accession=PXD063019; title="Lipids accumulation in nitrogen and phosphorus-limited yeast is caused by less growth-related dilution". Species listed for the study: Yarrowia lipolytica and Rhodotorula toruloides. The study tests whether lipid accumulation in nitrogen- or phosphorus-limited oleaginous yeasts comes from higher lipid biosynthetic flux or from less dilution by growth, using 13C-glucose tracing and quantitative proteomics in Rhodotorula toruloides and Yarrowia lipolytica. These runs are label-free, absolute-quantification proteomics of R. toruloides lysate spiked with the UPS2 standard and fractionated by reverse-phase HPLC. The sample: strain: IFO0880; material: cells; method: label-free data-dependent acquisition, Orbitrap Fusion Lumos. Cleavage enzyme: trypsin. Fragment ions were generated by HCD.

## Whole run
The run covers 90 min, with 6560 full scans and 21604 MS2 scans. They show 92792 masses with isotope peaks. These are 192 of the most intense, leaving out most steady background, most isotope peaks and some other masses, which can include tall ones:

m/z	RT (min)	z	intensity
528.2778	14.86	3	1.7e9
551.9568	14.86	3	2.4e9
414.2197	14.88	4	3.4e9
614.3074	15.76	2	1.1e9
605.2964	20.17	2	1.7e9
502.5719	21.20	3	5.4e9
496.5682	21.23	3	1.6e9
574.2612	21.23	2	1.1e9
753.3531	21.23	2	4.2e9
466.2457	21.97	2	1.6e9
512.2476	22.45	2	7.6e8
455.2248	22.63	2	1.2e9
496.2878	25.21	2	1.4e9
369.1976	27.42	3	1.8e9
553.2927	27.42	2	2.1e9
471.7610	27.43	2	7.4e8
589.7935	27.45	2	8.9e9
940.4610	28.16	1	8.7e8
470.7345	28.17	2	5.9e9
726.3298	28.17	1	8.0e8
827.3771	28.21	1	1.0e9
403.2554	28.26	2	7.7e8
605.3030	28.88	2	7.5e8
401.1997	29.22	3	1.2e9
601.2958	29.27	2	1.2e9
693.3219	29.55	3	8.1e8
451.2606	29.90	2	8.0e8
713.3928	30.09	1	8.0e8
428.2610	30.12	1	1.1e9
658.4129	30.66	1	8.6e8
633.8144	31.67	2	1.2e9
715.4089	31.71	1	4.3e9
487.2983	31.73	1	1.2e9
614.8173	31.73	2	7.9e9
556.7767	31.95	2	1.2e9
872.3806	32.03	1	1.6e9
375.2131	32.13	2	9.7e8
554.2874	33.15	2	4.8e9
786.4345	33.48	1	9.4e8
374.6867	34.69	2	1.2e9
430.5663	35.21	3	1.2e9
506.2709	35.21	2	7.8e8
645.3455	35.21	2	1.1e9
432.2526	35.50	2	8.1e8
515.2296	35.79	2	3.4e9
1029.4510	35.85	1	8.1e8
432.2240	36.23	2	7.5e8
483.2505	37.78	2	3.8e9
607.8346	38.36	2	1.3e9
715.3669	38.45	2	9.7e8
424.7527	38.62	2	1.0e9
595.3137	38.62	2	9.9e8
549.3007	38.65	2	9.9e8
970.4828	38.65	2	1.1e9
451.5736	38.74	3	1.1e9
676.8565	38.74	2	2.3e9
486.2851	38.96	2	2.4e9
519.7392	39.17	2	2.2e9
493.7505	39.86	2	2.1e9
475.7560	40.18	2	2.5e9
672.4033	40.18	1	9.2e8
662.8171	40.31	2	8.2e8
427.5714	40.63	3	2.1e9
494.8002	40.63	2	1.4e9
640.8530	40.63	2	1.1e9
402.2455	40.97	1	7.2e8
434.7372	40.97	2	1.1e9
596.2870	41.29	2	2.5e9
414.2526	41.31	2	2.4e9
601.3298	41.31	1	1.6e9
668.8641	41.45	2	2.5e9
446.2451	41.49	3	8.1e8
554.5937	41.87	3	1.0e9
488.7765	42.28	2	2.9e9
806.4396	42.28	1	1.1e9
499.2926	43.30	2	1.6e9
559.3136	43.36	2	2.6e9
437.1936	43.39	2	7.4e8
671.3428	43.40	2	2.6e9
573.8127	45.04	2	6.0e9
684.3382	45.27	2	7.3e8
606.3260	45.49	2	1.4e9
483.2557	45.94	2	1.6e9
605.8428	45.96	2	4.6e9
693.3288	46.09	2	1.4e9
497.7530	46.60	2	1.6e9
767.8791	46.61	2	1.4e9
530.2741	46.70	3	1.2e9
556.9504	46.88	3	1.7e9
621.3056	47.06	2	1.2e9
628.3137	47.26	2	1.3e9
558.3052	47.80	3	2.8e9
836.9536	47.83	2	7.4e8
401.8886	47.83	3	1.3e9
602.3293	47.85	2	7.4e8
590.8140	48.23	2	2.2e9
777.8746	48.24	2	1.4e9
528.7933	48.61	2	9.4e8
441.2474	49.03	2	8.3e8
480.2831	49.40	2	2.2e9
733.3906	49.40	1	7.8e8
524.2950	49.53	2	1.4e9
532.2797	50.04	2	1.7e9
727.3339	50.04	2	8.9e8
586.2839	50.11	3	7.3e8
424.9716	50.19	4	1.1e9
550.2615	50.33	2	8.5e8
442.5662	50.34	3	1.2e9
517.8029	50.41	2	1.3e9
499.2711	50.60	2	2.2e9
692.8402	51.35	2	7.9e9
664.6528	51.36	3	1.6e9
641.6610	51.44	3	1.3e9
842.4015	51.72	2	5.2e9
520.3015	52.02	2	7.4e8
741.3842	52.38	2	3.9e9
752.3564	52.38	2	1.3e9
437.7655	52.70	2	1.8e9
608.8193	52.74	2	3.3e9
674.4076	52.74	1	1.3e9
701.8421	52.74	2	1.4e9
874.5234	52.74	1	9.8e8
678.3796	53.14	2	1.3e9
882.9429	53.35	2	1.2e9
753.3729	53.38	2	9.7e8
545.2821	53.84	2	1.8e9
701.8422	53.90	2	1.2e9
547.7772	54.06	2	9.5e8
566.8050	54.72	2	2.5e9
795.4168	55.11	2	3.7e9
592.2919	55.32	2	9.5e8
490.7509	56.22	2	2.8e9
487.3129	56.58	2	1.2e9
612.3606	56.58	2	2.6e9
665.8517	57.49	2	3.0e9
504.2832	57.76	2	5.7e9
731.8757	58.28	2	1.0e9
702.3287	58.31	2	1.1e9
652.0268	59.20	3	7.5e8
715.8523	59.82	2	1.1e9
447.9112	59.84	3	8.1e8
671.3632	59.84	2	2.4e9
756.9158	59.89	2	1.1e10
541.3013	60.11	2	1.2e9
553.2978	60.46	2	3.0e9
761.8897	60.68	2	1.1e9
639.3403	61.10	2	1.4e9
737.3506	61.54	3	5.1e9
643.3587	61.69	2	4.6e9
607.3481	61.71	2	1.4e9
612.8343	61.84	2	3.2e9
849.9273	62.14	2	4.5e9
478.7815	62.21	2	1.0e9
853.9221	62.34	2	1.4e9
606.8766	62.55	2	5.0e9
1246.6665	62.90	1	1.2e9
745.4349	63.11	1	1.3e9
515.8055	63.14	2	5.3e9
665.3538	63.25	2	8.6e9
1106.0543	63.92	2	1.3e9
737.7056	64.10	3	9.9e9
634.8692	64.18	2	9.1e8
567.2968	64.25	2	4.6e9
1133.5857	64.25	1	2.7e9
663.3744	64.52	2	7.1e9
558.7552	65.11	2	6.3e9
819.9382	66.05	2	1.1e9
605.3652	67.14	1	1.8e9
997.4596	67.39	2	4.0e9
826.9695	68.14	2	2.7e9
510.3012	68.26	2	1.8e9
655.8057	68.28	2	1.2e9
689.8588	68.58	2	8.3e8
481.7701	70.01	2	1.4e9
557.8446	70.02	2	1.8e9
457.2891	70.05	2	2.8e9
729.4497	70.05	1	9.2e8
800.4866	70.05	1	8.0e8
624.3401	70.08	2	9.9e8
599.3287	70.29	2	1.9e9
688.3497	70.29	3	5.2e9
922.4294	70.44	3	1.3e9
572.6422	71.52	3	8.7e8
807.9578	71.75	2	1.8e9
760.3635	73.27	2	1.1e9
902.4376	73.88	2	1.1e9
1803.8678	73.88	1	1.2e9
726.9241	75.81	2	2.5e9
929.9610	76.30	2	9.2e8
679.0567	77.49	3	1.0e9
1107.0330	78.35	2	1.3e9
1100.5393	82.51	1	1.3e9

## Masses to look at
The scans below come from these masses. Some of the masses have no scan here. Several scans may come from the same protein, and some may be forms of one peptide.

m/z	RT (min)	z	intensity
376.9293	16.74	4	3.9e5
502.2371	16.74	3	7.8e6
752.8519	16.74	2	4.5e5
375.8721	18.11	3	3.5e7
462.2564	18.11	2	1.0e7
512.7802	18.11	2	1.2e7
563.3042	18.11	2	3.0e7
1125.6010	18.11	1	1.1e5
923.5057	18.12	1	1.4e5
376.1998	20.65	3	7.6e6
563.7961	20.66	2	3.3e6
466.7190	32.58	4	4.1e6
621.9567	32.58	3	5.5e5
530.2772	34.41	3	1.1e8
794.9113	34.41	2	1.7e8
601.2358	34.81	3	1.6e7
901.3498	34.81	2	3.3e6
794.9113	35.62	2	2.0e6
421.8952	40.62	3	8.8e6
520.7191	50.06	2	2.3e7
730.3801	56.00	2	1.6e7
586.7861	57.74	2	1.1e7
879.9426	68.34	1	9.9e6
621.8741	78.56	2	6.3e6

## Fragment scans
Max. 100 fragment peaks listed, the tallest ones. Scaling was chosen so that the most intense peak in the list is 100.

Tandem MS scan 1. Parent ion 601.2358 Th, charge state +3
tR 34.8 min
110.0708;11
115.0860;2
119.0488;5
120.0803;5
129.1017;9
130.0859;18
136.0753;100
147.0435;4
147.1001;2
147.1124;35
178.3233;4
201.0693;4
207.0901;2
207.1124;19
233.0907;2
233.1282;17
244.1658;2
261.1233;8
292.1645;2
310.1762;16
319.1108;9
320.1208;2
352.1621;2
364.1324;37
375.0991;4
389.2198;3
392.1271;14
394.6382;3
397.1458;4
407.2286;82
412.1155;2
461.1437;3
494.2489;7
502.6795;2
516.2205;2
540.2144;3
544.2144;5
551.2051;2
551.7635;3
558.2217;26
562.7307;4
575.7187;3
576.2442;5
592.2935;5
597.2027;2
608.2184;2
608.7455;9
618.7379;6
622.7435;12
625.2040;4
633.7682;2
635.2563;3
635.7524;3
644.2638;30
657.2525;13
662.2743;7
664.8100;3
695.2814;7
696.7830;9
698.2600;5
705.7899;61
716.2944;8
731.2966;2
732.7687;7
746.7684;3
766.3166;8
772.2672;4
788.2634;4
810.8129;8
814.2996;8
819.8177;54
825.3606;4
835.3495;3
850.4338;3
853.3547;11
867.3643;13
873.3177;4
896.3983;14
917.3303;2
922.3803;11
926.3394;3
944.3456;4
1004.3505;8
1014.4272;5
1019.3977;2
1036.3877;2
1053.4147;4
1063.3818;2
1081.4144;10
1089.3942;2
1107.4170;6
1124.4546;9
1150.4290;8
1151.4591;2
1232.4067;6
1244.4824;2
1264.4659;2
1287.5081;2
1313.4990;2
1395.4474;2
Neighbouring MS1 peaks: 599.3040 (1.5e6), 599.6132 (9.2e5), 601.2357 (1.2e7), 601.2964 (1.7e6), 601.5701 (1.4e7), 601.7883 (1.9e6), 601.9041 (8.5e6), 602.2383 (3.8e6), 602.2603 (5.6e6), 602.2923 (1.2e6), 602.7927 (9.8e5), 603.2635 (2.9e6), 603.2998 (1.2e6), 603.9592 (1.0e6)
First choice: YC(+125.05)SGDHFTAHC(+47.98)PYK (confidence 0.90)
From: Eukaryotic translation initiation factor 3 subunit G (TIF35, A0A061ADG0)
Peak assignments:
147.1124	y1
310.1762	y2
407.2286	y3
558.2217	y4
695.2814	y5
766.3166	y6
867.3643	y7
1014.4272	y8
576.2442	y9^2
633.7682	y10^2
662.2743	y11^2
705.7899	y12^2
819.8177	y13^2
392.1271	b2
788.2634	b6
394.6382	b6^2
1036.3877	b8
1107.4170	b9
1244.4824	b10
622.7435	b10^2
746.7684	b12^2
129.1017	y1-H2O
130.0859	y1-NH3
292.1645	y2-H2O
389.2198	y3-H2O
540.2144	y4-H2O
696.7830	y12-H2O^2
810.8129	y13-H2O^2
461.1437	b3-H2O
917.3303	b7-H2O
364.1324	a2
233.1282	internal PY-CO
261.1233	internal PY
397.1458	internal SGDH
412.1155	internal C(+47.98)PY
110.0708	immonium H
120.0803	immonium F
136.0753	immonium Y

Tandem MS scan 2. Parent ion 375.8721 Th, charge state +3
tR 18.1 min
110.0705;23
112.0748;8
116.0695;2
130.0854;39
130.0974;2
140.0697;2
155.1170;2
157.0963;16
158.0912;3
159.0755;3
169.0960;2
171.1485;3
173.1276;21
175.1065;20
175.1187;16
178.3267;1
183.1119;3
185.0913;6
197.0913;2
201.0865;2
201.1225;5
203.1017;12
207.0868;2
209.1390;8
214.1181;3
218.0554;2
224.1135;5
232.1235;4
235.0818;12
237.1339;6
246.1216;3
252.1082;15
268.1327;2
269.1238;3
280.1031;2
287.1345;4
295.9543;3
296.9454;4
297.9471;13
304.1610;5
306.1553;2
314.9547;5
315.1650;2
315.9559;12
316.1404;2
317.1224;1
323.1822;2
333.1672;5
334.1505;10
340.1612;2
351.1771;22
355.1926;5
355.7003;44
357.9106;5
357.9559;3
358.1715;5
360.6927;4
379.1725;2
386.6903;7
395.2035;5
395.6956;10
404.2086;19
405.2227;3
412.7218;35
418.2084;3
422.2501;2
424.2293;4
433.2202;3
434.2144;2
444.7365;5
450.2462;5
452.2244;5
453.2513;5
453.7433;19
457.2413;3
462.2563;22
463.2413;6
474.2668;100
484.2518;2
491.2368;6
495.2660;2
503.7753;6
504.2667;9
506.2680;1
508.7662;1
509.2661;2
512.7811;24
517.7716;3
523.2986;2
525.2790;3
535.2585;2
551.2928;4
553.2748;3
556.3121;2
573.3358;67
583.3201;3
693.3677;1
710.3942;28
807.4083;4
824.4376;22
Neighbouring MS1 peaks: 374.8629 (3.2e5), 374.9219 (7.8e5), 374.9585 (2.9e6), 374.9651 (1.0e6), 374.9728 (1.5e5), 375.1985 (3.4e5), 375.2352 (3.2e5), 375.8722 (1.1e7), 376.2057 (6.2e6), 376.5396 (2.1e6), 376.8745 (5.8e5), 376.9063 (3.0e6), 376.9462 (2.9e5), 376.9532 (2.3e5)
First choice: TTVNHVVAER (confidence 0.99)
From: Eukaryotic translation initiation factor 3 subunit G (TIF35, A0A061ADG0)
Peak assignments:
175.1187	y1
304.1610	y2
474.2668	y4
573.3358	y5
710.3942	y6
355.7003	y6^2
824.4376	y7
412.7218	y7^2
462.2563	y8^2
512.7811	y9^2
203.1017	b2
553.2748	b5
158.0912	y1-NH3
287.1345	y2-NH3
358.1715	y3-NH3
457.2413	y4-NH3
556.3121	y5-NH3
693.3677	y6-NH3
807.4083	y7-NH3
404.2086	y7-NH3^2
453.2513	y8-H2O^2
453.7433	y8-NH3^2
503.7753	y9-H2O^2
504.2667	y9-NH3^2
185.0913	b2-H2O
535.2585	b5-H2O
268.1327	b5-H2O^2
175.1065	a2
525.2790	a5
173.1276	internal TV-CO
183.1119	internal TV-H2O
201.0865	internal AE
201.1225	internal TV
209.1390	internal HV-CO
214.1181	internal VN
224.1135	internal NH-CO
237.1339	internal HV
252.1082	internal NH
315.1650	internal TVN
351.1771	internal VNH
450.2462	internal VNHV
452.2244	internal TVNH
110.0705	immonium H

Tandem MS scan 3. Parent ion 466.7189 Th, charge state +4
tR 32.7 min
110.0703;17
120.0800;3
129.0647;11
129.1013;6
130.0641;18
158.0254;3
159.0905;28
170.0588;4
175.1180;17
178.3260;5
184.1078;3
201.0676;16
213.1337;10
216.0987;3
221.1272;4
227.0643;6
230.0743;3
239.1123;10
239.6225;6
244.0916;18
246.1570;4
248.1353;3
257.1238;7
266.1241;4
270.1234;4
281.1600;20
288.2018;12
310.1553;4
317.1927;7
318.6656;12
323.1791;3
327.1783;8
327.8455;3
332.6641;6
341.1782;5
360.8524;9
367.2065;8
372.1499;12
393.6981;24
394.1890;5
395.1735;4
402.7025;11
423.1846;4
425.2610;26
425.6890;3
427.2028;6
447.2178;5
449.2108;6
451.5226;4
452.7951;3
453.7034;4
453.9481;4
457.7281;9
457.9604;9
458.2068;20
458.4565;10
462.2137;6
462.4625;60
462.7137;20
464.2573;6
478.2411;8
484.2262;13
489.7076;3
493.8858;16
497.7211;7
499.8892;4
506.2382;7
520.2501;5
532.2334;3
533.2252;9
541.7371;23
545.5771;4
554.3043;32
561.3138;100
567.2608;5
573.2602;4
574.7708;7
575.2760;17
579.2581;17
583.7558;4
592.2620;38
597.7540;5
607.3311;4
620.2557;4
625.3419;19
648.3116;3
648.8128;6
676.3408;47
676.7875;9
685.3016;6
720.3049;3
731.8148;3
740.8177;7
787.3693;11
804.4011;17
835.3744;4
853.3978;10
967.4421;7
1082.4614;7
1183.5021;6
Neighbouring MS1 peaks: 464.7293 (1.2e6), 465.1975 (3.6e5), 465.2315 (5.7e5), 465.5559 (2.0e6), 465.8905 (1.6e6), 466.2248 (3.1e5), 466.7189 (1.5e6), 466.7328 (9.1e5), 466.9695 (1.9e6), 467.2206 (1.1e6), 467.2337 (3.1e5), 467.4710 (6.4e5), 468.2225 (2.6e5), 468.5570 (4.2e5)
First choice: KTHQWTDNC(+125.05)AEHLR (confidence 0.99)
From: Phosphatase PHOSPHO-type (AAT19DRAFT_13492, A0A2T0AEN9)
Peak assignments:
175.1180	y1
288.2018	y2
425.2610	y3
213.1337	y3^2
554.3043	y4
625.3419	y5
853.3978	y6
427.2028	y6^2
967.4421	y7
484.2262	y7^2
1082.4614	y8
541.7371	y8^2
1183.5021	y9
592.2620	y9^2
395.1735	y9^3
685.3016	y10^2
499.8892	y11^3
545.5771	y12^3
579.2581	y13^3
367.2065	b3
184.1078	b3^2
248.1353	b4^2
341.1782	b5^2
449.2108	b7^2
506.2382	b8^2
620.2557	b9^2
720.3049	b11^2
607.3311	y5-H2O
835.3744	y6-H2O
533.2252	y8-NH3^2
583.7558	y9-NH3^2
676.7875	y10-NH3^2
740.8177	y11-NH3^2
478.2411	b4-NH3
239.6225	b4-NH3^2
332.6641	b5-NH3^2
497.7211	b8-NH3^2
462.2137	precursor-H2O^4
462.4625	precursor-NH3^4
239.1123	internal TH
266.1241	internal HQ
110.0703	immonium H
159.0905	immonium W
462.7137	precursor-NH3^4 13C

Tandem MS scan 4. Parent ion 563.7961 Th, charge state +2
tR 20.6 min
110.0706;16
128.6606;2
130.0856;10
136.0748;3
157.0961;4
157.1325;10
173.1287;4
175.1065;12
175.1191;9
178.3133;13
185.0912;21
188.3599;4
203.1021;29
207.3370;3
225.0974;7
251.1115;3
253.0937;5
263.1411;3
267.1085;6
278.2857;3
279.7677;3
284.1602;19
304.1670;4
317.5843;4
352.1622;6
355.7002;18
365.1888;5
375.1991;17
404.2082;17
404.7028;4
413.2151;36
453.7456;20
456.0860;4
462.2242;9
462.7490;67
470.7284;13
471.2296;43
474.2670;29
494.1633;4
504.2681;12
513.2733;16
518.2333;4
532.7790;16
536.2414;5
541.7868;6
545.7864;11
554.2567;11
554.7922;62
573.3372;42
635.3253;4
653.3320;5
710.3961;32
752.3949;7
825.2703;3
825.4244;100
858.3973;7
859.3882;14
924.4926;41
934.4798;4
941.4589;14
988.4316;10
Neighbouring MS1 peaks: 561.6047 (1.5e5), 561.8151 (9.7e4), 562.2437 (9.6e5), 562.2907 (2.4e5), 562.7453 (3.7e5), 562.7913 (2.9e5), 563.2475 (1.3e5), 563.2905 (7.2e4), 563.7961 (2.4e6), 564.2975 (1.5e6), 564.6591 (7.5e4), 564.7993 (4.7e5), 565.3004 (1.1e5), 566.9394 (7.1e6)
Relative to scan 2, this peptide measures about 0.98 Da heavier. The peaks in common include that scan's b2, y1, y4, y5, y6 and y6^2. Shifted by that mass, divided by the ion's charge: scan 2's b5 to 554.2567, y7 to 825.4244, y7^2 to 413.2151, y8^2 to 462.7490, y9^2 to 513.2733.
First choice: TTVN(+0.98)HVVAER (confidence 0.99)
From: Eukaryotic translation initiation factor 3 subunit G (TIF35, A0A061ADG0)
Peak assignments:
175.1191	y1
375.1991	y3
474.2670	y4
573.3372	y5
710.3961	y6
355.7002	y6^2
825.4244	y7
413.2151	y7^2
924.4926	y8
462.7490	y8^2
513.2733	y9^2
203.1021	b2
554.2567	b5
653.3320	b6
752.3949	b7
404.2082	y7-H2O^2
404.7028	y7-NH3^2
453.7456	y8-H2O^2
504.2681	y9-H2O^2
185.0912	b2-H2O
284.1602	b3-H2O
536.2414	b5-H2O
175.1065	a2
554.7922	precursor-H2O^2
225.0974	internal N(+0.98)H-CO
253.0937	internal N(+0.98)H
352.1622	internal VN(+0.98)H
110.0706	immonium H

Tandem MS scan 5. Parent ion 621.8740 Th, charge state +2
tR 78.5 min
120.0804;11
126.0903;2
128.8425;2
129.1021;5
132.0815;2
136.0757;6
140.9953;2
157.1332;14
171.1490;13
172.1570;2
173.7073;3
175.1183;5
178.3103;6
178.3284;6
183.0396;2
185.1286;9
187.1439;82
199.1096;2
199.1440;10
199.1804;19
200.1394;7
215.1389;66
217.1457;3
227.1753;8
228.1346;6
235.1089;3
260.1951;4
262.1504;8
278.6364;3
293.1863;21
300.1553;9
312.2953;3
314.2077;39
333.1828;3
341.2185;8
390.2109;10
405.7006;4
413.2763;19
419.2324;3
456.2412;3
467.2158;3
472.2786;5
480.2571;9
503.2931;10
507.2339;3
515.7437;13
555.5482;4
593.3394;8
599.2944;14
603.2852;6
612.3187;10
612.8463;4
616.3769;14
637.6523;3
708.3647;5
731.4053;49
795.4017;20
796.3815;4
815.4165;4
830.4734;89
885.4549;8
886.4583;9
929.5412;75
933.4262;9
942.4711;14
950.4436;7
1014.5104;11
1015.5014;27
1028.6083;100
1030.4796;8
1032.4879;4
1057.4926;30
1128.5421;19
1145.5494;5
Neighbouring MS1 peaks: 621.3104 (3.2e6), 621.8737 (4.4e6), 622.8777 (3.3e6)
First choice: TIVVVDLLQSR (confidence 0.99)
From: Aldehyde dehydrogenase, mitochondrial (Rt10032_c04g1795, A0A511KBM3)
Peak assignments:
175.1183	y1
262.1504	y2
390.2109	y3
503.2931	y4
616.3769	y5
731.4053	y6
830.4734	y7
929.5412	y8
1028.6083	y9
215.1389	b2
314.2077	b3
413.2763	b4
187.1439	a2
171.1490	internal VV-CO
199.1440	internal VV
199.1804	internal LL-CO
227.1753	internal LL

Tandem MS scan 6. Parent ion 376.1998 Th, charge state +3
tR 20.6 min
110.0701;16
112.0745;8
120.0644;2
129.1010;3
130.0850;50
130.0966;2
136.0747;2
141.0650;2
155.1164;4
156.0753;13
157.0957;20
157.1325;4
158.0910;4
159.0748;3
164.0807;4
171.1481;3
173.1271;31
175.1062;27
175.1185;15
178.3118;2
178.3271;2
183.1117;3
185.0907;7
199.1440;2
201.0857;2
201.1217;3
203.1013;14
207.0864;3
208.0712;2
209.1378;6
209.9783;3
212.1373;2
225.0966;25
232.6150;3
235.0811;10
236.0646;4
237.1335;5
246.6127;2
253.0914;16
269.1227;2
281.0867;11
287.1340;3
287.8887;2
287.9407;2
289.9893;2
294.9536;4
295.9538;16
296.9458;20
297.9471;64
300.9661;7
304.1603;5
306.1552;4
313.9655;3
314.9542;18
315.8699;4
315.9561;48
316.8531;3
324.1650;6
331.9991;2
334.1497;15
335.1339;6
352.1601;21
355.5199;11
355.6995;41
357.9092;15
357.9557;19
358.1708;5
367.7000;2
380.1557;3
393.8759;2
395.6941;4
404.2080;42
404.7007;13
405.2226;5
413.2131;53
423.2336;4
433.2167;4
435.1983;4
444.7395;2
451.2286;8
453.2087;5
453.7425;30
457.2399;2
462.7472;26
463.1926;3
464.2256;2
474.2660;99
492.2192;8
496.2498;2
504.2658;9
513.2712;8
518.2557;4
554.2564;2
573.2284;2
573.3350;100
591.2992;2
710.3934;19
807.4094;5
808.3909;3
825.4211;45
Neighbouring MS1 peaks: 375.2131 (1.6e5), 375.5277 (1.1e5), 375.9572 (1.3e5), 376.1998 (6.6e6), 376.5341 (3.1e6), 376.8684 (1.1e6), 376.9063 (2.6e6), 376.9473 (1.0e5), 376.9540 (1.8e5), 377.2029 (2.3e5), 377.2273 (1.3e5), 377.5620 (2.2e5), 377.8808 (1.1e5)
The same neutral mass as scan 4, in a different charge state and at about the same time. The peaks in common include that scan's y4, y5, y6, y6^2, y7, y7^2, y8^2 and y9^2.
First choice: TTVN(+0.98)HVVAER (confidence 0.99)
From: Eukaryotic translation initiation factor 3 subunit G (TIF35, A0A061ADG0)
Peak assignments:
175.1185	y1
304.1603	y2
474.2660	y4
573.3350	y5
710.3934	y6
355.6995	y6^2
825.4211	y7
413.2131	y7^2
462.7472	y8^2
513.2712	y9^2
203.1013	b2
554.2564	b5
158.0910	y1-NH3
287.1340	y2-NH3
358.1708	y3-NH3
457.2399	y4-NH3
807.4094	y7-H2O
808.3909	y7-NH3
404.2080	y7-H2O^2
404.7007	y7-NH3^2
453.7425	y8-H2O^2
504.2658	y9-H2O^2
185.0907	b2-H2O
175.1062	a2
171.1481	internal VV-CO
173.1271	internal TV-CO
183.1117	internal TV-H2O
199.1440	internal VV
201.0857	internal AE
201.1217	internal TV
209.1378	internal HV-CO
225.0966	internal N(+0.98)H-CO
237.1335	internal HV
253.0914	internal N(+0.98)H
352.1601	internal VN(+0.98)H
451.2286	internal VN(+0.98)HV
453.2087	internal TVN(+0.98)H
110.0701	immonium H

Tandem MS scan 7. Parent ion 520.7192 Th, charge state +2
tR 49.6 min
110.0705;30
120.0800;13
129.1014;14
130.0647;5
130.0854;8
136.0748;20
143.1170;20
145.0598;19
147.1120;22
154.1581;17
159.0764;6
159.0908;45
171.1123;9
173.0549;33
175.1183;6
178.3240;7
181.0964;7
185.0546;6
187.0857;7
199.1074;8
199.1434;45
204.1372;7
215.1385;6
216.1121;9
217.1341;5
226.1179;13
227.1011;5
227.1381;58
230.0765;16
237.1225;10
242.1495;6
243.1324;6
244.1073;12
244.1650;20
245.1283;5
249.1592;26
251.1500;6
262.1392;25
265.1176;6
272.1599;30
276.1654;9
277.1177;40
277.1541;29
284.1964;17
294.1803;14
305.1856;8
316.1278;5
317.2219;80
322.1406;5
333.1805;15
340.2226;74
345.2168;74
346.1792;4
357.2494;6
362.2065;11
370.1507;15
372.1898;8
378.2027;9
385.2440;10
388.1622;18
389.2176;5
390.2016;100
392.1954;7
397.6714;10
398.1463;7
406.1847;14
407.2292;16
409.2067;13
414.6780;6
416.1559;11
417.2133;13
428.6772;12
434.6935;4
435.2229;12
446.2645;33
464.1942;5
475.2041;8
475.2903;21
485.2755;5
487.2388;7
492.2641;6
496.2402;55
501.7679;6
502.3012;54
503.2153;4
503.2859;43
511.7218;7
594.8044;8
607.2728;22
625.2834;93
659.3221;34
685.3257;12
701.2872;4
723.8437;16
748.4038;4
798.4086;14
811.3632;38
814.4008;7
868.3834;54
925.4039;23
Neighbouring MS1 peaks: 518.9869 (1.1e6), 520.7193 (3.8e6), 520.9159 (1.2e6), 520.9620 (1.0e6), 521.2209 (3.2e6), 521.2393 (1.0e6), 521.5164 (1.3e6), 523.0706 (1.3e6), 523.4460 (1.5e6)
First choice: N(+0.98)GGWESFDK (confidence 0.99)
From: Phosphatase PHOSPHO-type (AAT19DRAFT_13492, A0A2T0AEN9)
Peak assignments:
147.1120	y1
262.1392	y2
409.2067	y3
496.2402	y4
625.2834	y5
811.3632	y6
406.1847	y6^2
868.3834	y7
434.6935	y7^2
925.4039	y8
173.0549	b2
230.0765	b3
416.1559	b4
129.1014	y1-H2O
130.0854	y1-NH3
607.2728	y5-H2O
397.6714	y6-NH3^2
398.1463	b4-H2O
145.0598	a2
388.1622	a4
120.0800	immonium F
159.0908	immonium W

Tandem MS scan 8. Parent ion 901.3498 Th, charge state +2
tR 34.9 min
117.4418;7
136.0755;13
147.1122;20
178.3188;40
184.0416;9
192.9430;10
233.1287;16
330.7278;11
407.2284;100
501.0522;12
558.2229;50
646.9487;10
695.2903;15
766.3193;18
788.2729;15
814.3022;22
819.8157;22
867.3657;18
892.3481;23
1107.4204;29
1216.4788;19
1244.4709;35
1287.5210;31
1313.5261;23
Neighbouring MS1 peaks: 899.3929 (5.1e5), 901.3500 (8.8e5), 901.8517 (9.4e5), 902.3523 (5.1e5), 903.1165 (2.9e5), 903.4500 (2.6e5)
Same neutral mass as scan 1, in a different charge state and at about the same time. Shared peaks include scan 1's b10, y1, y3, y4, y5, y6, y7 and y13^2.
First choice: YC(+125.05)SGDHFTAHC(+47.98)PYK (confidence 0.90)
From: Eukaryotic translation initiation factor 3 subunit G (TIF35, A0A061ADG0)
Peak assignments:
147.1122	y1
407.2284	y3
558.2229	y4
695.2903	y5
766.3193	y6
867.3657	y7
819.8157	y13^2
788.2729	b6
1107.4204	b9
1244.4709	b10
1216.4788	a10
892.3481	precursor-H2O^2
136.0755	immonium Y

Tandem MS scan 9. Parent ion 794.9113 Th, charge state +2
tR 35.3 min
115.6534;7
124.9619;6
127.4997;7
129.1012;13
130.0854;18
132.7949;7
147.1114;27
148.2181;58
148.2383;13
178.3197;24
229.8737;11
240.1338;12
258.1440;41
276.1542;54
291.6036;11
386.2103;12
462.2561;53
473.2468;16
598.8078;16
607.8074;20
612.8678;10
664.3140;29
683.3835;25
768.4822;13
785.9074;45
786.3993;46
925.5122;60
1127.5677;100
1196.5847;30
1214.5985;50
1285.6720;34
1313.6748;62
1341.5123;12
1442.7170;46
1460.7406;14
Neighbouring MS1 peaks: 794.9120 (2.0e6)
First choice: RTQSPLLESDSVEK (confidence 0.99)
From: Proteasome subunit alpha type (FGENESH: predicted gene_12.150, A0A061ASZ8)
Peak assignments:
147.1114	y1
276.1542	y2
462.2561	y4
664.3140	y6
386.2103	b3
473.2468	b4
683.3835	b6
925.5122	b8
1127.5677	b10
1214.5985	b11
607.8074	b11^2
1313.6748	b12
1442.7170	b13
129.1012	y1-H2O
130.0854	y1-NH3
258.1440	y2-H2O
1196.5847	b11-H2O
598.8078	b11-H2O^2
1285.6720	a12
785.9074	precursor-H2O^2
786.3993	precursor-NH3^2

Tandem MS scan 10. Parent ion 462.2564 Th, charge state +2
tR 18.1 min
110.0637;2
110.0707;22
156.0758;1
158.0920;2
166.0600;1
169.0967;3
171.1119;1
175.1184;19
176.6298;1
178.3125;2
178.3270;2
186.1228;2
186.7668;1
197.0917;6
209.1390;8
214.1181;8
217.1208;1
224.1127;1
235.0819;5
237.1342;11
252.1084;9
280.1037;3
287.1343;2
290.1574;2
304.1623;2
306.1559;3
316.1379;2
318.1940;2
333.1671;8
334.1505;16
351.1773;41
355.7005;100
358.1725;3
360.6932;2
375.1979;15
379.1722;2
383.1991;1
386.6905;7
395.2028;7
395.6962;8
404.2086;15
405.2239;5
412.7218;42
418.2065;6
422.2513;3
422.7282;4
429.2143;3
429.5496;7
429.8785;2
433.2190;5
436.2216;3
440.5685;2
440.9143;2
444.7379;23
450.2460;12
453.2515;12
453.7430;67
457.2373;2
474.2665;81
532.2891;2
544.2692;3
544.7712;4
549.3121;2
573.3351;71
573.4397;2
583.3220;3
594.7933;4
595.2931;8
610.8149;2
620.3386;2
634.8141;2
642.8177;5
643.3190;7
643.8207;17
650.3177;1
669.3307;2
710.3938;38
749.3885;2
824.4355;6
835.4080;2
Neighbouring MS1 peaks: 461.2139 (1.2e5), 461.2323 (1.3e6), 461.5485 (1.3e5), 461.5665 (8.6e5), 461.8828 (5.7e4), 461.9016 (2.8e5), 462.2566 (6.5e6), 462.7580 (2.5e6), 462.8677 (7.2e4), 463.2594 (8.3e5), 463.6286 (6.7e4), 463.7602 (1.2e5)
Relative to scan 2, the neutral mass is about 202.10 Da lighter. The two peak together, so the shorter may have broken off the longer in the ion source. Recurring here: scan 2's y1, y2, y4, y5, y6, y6^2, y7 and y7^2. Shifted by that mass: that scan's b5 to 351.1773 (b3 here).
First choice: VNHVVAER (confidence 0.99)
From: Eukaryotic translation initiation factor 3 subunit G (TIF35, A0A061ADG0)
Peak assignments:
175.1184	y1
304.1623	y2
375.1979	y3
474.2665	y4
573.3351	y5
710.3938	y6
355.7005	y6^2
824.4355	y7
412.7218	y7^2
214.1181	b2
351.1773	b3
450.2460	b4
549.3121	b5
749.3885	b7
158.0920	y1-NH3
287.1343	y2-NH3
358.1725	y3-NH3
457.2373	y4-NH3
404.2086	y7-NH3^2
197.0917	b2-NH3
333.1671	b3-H2O
334.1505	b3-NH3
433.2190	b4-NH3
532.2891	b5-NH3
186.1228	a2
422.2513	a4
453.2515	precursor-H2O^2
453.7430	precursor-NH3^2
171.1119	internal VA
209.1390	internal HV-CO
224.1127	internal NH-CO
237.1342	internal HV
252.1084	internal NH
110.0707	immonium H

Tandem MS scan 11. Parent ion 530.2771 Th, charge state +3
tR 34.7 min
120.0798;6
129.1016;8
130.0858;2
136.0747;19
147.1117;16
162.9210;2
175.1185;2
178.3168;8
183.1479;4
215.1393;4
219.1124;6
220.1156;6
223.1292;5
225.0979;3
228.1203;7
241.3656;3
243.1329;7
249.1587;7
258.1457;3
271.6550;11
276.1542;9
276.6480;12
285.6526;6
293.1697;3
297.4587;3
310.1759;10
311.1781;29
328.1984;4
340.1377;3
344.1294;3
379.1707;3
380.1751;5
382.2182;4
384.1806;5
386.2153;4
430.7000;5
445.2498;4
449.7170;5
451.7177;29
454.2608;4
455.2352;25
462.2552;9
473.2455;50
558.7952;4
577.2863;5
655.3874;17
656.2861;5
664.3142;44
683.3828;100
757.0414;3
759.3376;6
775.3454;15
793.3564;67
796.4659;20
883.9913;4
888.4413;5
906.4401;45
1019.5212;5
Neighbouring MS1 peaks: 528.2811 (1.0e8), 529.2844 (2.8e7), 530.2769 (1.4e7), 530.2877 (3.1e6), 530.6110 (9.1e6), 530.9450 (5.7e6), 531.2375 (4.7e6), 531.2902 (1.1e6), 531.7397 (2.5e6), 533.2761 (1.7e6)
The same neutral mass as scan 9, at another charge. The peaks in common include scan 9's b3, b4, b6, y1, y2, y4 and y6.
First choice: RTQSPLLESDSVEK (confidence 0.99)
From: Proteasome subunit alpha type (FGENESH: predicted gene_12.150, A0A061ASZ8)
Peak assignments:
147.1117	y1
276.1542	y2
462.2552	y4
577.2863	y5
664.3142	y6
793.3564	y7
906.4401	y8
1019.5212	y9
558.7952	y10^2
386.2153	b3
473.2455	b4
285.6526	b5^2
683.3828	b6
796.4659	b7
129.1016	y1-H2O
130.0858	y1-NH3
258.1457	y2-H2O
775.3454	y7-H2O
455.2352	b4-H2O
228.1203	b4-H2O^2
276.6480	b5-H2O^2
445.2498	a4
655.3874	a6
215.1393	internal LE-CO
243.1329	internal LE

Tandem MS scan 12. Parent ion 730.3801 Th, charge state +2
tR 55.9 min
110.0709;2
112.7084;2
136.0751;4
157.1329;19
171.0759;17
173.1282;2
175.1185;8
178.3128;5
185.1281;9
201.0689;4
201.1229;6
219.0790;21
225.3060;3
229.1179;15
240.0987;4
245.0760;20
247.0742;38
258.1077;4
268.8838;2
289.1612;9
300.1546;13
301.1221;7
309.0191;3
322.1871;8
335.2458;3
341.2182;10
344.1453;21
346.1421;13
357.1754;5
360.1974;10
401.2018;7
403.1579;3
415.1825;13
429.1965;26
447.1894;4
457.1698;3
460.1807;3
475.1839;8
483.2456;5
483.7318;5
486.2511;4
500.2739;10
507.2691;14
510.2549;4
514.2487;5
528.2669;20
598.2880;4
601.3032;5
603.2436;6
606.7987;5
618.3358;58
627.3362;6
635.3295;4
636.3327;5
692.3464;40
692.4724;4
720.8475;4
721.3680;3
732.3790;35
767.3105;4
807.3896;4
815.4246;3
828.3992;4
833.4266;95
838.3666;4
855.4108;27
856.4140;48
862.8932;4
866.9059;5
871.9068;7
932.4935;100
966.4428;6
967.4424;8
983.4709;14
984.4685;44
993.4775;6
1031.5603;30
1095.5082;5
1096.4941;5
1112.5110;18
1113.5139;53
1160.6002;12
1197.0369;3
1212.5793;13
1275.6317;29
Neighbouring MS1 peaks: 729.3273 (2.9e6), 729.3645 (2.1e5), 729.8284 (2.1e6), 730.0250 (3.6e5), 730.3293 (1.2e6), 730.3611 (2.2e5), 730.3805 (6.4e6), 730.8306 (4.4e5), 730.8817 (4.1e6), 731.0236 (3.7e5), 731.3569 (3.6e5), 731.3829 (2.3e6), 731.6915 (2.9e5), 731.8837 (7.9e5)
First choice: AIDEVVTNPAQFR (confidence 0.99)
From: Phosphatase PHOSPHO-type (AAT19DRAFT_13492, A0A2T0AEN9)
Peak assignments:
175.1185	y1
322.1871	y2
618.3358	y5
732.3790	y6
833.4266	y7
932.4935	y8
1031.5603	y9
1160.6002	y10
1275.6317	y11
185.1281	b2
300.1546	b3
429.1965	b4
528.2669	b5
627.3362	b6
601.3032	y5-NH3
510.2549	b5-H2O
157.1329	a2
401.2018	a4
500.2739	a5
721.3680	precursor-H2O^2
173.1282	internal VT-CO
201.1229	internal VT
229.1179	internal ID
245.0760	internal DE
344.1453	internal DEV

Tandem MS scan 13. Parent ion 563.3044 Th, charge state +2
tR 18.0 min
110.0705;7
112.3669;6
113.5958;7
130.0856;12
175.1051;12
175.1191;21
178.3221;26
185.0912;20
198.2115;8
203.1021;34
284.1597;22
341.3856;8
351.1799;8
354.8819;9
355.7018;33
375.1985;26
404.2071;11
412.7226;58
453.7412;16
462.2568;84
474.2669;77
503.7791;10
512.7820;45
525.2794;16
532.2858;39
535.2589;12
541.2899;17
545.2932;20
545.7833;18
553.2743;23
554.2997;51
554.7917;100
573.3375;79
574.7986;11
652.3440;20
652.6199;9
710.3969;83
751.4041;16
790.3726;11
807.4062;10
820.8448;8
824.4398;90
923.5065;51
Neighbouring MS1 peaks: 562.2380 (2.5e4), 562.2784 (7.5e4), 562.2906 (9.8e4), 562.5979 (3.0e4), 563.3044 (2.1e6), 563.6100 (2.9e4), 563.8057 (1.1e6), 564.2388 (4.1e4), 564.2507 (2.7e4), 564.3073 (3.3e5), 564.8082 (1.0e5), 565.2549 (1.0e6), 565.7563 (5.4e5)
Same neutral mass as scan 2, in a different charge state and at about the same time. Shared peaks include scan 2's y4, y5, y6, y6^2, y7, y7^2, y8^2 and y9^2.
First choice: TTVNHVVAER (confidence 0.99)
From: Eukaryotic translation initiation factor 3 subunit G (TIF35, A0A061ADG0)
Peak assignments:
175.1191	y1
375.1985	y3
474.2669	y4
573.3375	y5
710.3969	y6
355.7018	y6^2
824.4398	y7
412.7226	y7^2
923.5065	y8
462.2568	y8^2
512.7820	y9^2
203.1021	b2
553.2743	b5
652.3440	b6
751.4041	b7
807.4062	y7-NH3
404.2071	y7-NH3^2
453.7412	y8-NH3^2
503.7791	y9-H2O^2
185.0912	b2-H2O
284.1597	b3-H2O
535.2589	b5-H2O
175.1051	a2
525.2794	a5
554.2997	precursor-H2O^2
554.7917	precursor-NH3^2
351.1799	internal VNH
110.0705	immonium H

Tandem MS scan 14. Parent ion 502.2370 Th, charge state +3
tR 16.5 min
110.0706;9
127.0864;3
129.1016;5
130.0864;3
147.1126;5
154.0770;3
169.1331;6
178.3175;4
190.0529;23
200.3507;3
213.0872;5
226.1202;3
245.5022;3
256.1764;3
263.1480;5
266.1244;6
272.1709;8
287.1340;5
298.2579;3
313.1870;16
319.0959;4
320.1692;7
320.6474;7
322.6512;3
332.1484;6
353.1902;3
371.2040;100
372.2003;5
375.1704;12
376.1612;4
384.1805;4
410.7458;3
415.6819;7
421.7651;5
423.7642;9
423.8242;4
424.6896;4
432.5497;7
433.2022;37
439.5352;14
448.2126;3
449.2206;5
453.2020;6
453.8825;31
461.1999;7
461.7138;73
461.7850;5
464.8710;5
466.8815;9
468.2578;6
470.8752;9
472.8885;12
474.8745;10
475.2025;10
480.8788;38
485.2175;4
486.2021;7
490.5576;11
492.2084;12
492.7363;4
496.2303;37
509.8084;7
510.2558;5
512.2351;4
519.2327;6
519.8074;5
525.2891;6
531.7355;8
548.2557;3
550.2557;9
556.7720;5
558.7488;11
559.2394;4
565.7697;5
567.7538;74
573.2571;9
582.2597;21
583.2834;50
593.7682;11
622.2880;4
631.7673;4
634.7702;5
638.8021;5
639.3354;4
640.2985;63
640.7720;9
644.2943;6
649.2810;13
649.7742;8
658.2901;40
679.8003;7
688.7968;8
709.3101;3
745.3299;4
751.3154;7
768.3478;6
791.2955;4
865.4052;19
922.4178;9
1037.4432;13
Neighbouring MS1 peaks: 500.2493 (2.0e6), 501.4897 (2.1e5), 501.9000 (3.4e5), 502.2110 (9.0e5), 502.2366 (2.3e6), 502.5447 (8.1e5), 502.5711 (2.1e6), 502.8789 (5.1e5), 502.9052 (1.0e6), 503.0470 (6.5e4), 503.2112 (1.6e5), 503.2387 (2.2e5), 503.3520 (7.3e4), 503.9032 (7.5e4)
First choice: RVDPN(+0.98)GPQHQC(+125.05)K (confidence 0.99)
From: Phosphatase PHOSPHO-type (AAT19DRAFT_13492, A0A2T0AEN9)
Peak assignments:
147.1126	y1
375.1704	y2
320.6474	y4^2
768.3478	y5
433.2022	y6^2
922.4178	y7
461.7138	y7^2
1037.4432	y8
519.2327	y8^2
567.7538	y9^2
256.1764	b2
371.2040	b3
468.2578	b4
583.2834	b5
640.2985	b6
565.7697	b10^2
679.8003	b11^2
129.1016	y1-H2O
130.0864	y1-NH3
485.2175	y3-H2O
486.2021	y3-NH3
751.3154	y5-NH3
376.1612	y5-NH3^2
424.6896	y6-NH3^2
453.2020	y7-NH3^2
559.2394	y9-NH3^2
353.1902	b3-H2O
226.1202	b4-NH3^2
622.2880	b6-H2O
492.7363	b9-H2O^2
556.7720	b10-H2O^2
496.2303	precursor-H2O^3
213.0872	internal DP
266.1244	internal QH
110.0706	immonium H

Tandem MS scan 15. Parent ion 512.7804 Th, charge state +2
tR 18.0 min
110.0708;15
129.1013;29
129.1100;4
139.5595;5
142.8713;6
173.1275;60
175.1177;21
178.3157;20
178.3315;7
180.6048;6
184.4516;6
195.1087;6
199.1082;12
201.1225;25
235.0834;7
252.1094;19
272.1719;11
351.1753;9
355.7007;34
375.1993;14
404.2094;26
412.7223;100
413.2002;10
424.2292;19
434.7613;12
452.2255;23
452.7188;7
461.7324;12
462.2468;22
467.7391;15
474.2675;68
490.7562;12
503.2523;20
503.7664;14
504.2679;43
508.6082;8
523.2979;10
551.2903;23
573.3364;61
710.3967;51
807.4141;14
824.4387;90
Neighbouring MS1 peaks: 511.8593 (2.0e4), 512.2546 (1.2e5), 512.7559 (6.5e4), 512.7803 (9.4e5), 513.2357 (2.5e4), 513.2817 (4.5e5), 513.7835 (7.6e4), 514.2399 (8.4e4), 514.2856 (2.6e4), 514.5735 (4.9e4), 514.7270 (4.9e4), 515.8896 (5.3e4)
Against scan 10, the neutral mass is about 101.05 Da heavier. The two peak together, so the shorter may have broken off the longer in the ion source. Recurring here: scan 10's y1, y3, y4, y5, y6, y6^2, y7 and y7^2. Moved by the same mass: scan 10's b3 to 452.2255 (b4 here), b4 to 551.2903 (b5 here).
First choice: TVNHVVAER (confidence 0.99)
From: Eukaryotic translation initiation factor 3 subunit G (TIF35, A0A061ADG0)
Peak assignments:
175.1177	y1
375.1993	y3
474.2675	y4
573.3364	y5
710.3967	y6
355.7007	y6^2
824.4387	y7
412.7223	y7^2
201.1225	b2
452.2255	b4
551.2903	b5
807.4141	y7-NH3
404.2094	y7-NH3^2
173.1275	a2
424.2292	a4
523.2979	a5
504.2679	precursor-NH3^2
252.1094	internal NH
351.1753	internal VNH
110.0708	immonium H

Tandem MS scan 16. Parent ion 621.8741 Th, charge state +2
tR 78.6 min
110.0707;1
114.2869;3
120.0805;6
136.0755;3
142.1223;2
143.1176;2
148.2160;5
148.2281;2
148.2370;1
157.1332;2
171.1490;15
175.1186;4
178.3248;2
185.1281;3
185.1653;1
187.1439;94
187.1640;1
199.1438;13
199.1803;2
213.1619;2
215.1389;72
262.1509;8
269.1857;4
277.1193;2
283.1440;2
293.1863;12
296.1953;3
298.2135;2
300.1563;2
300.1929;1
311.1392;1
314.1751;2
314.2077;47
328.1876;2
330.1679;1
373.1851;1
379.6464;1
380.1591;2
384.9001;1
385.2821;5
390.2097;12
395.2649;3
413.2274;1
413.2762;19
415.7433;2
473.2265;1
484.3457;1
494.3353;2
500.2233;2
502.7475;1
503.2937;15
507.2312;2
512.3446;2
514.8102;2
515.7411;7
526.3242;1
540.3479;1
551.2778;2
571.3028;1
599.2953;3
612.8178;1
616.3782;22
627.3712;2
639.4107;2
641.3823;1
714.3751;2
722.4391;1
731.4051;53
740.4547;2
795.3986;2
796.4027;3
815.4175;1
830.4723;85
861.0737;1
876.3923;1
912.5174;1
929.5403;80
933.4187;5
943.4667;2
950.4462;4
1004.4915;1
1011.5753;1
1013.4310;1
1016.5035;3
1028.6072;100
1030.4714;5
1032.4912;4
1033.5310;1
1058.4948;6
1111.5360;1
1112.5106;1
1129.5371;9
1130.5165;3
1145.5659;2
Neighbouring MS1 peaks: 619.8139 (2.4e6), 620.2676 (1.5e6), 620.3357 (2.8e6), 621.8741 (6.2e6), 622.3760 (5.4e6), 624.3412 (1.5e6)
The same precursor as scan 5 and at about the same time. Shared peaks include scan 5's y2, y3, y4, y5, y6, y7, y8 and y9.
First choice: TIVVVDLLQSR (confidence 0.99)
From: Aldehyde dehydrogenase, mitochondrial (Rt10032_c04g1795, A0A511KBM3)
Peak assignments:
175.1186	y1
262.1509	y2
390.2097	y3
503.2937	y4
616.3782	y5
731.4051	y6
830.4723	y7
415.7433	y7^2
929.5403	y8
1028.6072	y9
514.8102	y9^2
215.1389	b2
314.2077	b3
413.2762	b4
512.3446	b5
627.3712	b6
740.4547	b7
373.1851	y3-NH3
714.3751	y6-NH3
912.5174	y8-NH3
1011.5753	y9-NH3
296.1953	b3-H2O
395.2649	b4-H2O
494.3353	b5-H2O
722.4391	b7-H2O
187.1439	a2
385.2821	a4
484.3457	a5
171.1490	internal VV-CO
185.1653	internal IV-CO
199.1438	internal VV
213.1619	internal IV
298.2135	internal VVV
328.1876	internal VDL

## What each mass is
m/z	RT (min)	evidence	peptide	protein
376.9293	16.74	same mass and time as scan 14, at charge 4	RVDPN(+0.98)GPQHQC(+125.05)K	Phosphatase PHOSPHO-type (A0A2T0AEN9)
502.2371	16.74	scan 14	RVDPN(+0.98)GPQHQC(+125.05)K	Phosphatase PHOSPHO-type (A0A2T0AEN9)
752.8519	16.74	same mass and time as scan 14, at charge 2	RVDPN(+0.98)GPQHQC(+125.05)K	Phosphatase PHOSPHO-type (A0A2T0AEN9)
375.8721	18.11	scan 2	TTVNHVVAER	TIF35
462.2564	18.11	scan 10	VNHVVAER	TIF35
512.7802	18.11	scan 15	TVNHVVAER	TIF35
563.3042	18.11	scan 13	TTVNHVVAER	TIF35
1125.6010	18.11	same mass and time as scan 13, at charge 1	TTVNHVVAER	TIF35
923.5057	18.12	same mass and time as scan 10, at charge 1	VNHVVAER	TIF35
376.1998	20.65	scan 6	TTVN(+0.98)HVVAER	TIF35
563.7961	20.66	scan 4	TTVN(+0.98)HVVAER	TIF35
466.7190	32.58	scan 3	KTHQWTDNC(+125.05)AEHLR	Phosphatase PHOSPHO-type (A0A2T0AEN9)
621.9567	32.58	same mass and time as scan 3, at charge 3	KTHQWTDNC(+125.05)AEHLR	Phosphatase PHOSPHO-type (A0A2T0AEN9)
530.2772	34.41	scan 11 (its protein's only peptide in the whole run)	RTQSPLLESDSVEK	Proteasome subunit alpha type (A0A061ASZ8) (rests on one peptide)
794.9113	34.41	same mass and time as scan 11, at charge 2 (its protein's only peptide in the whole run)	RTQSPLLESDSVEK	Proteasome subunit alpha type (A0A061ASZ8) (rests on one peptide)
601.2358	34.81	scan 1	YC(+125.05)SGDHFTAHC(+47.98)PYK	TIF35
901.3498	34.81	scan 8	YC(+125.05)SGDHFTAHC(+47.98)PYK	TIF35
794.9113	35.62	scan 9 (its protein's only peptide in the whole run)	RTQSPLLESDSVEK	Proteasome subunit alpha type (A0A061ASZ8) (rests on one peptide)
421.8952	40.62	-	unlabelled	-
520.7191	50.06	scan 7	N(+0.98)GGWESFDK	Phosphatase PHOSPHO-type (A0A2T0AEN9)
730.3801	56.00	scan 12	AIDEVVTNPAQFR	Phosphatase PHOSPHO-type (A0A2T0AEN9)
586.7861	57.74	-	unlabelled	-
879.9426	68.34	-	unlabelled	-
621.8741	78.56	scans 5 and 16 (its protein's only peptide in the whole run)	TIVVVDLLQSR	Aldehyde dehydrogenase, mitochondrial (A0A511KBM3) (rests on one peptide)

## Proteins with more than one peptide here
- Scans 1, 2, 4, 6, 8, 10, 13 and 15: 4 peptides of Eukaryotic translation initiation factor 3 subunit G (TIF35, A0A061ADG0). These scans cover residues 56-65 and 128-141 of its 296 residues.
- Scans 3, 7, 12 and 14: 4 peptides of Phosphatase PHOSPHO-type (AAT19DRAFT_13492, A0A2T0AEN9). These scans cover residues 44-57, 122-134, 144-155 and 175-183 of its 250 residues.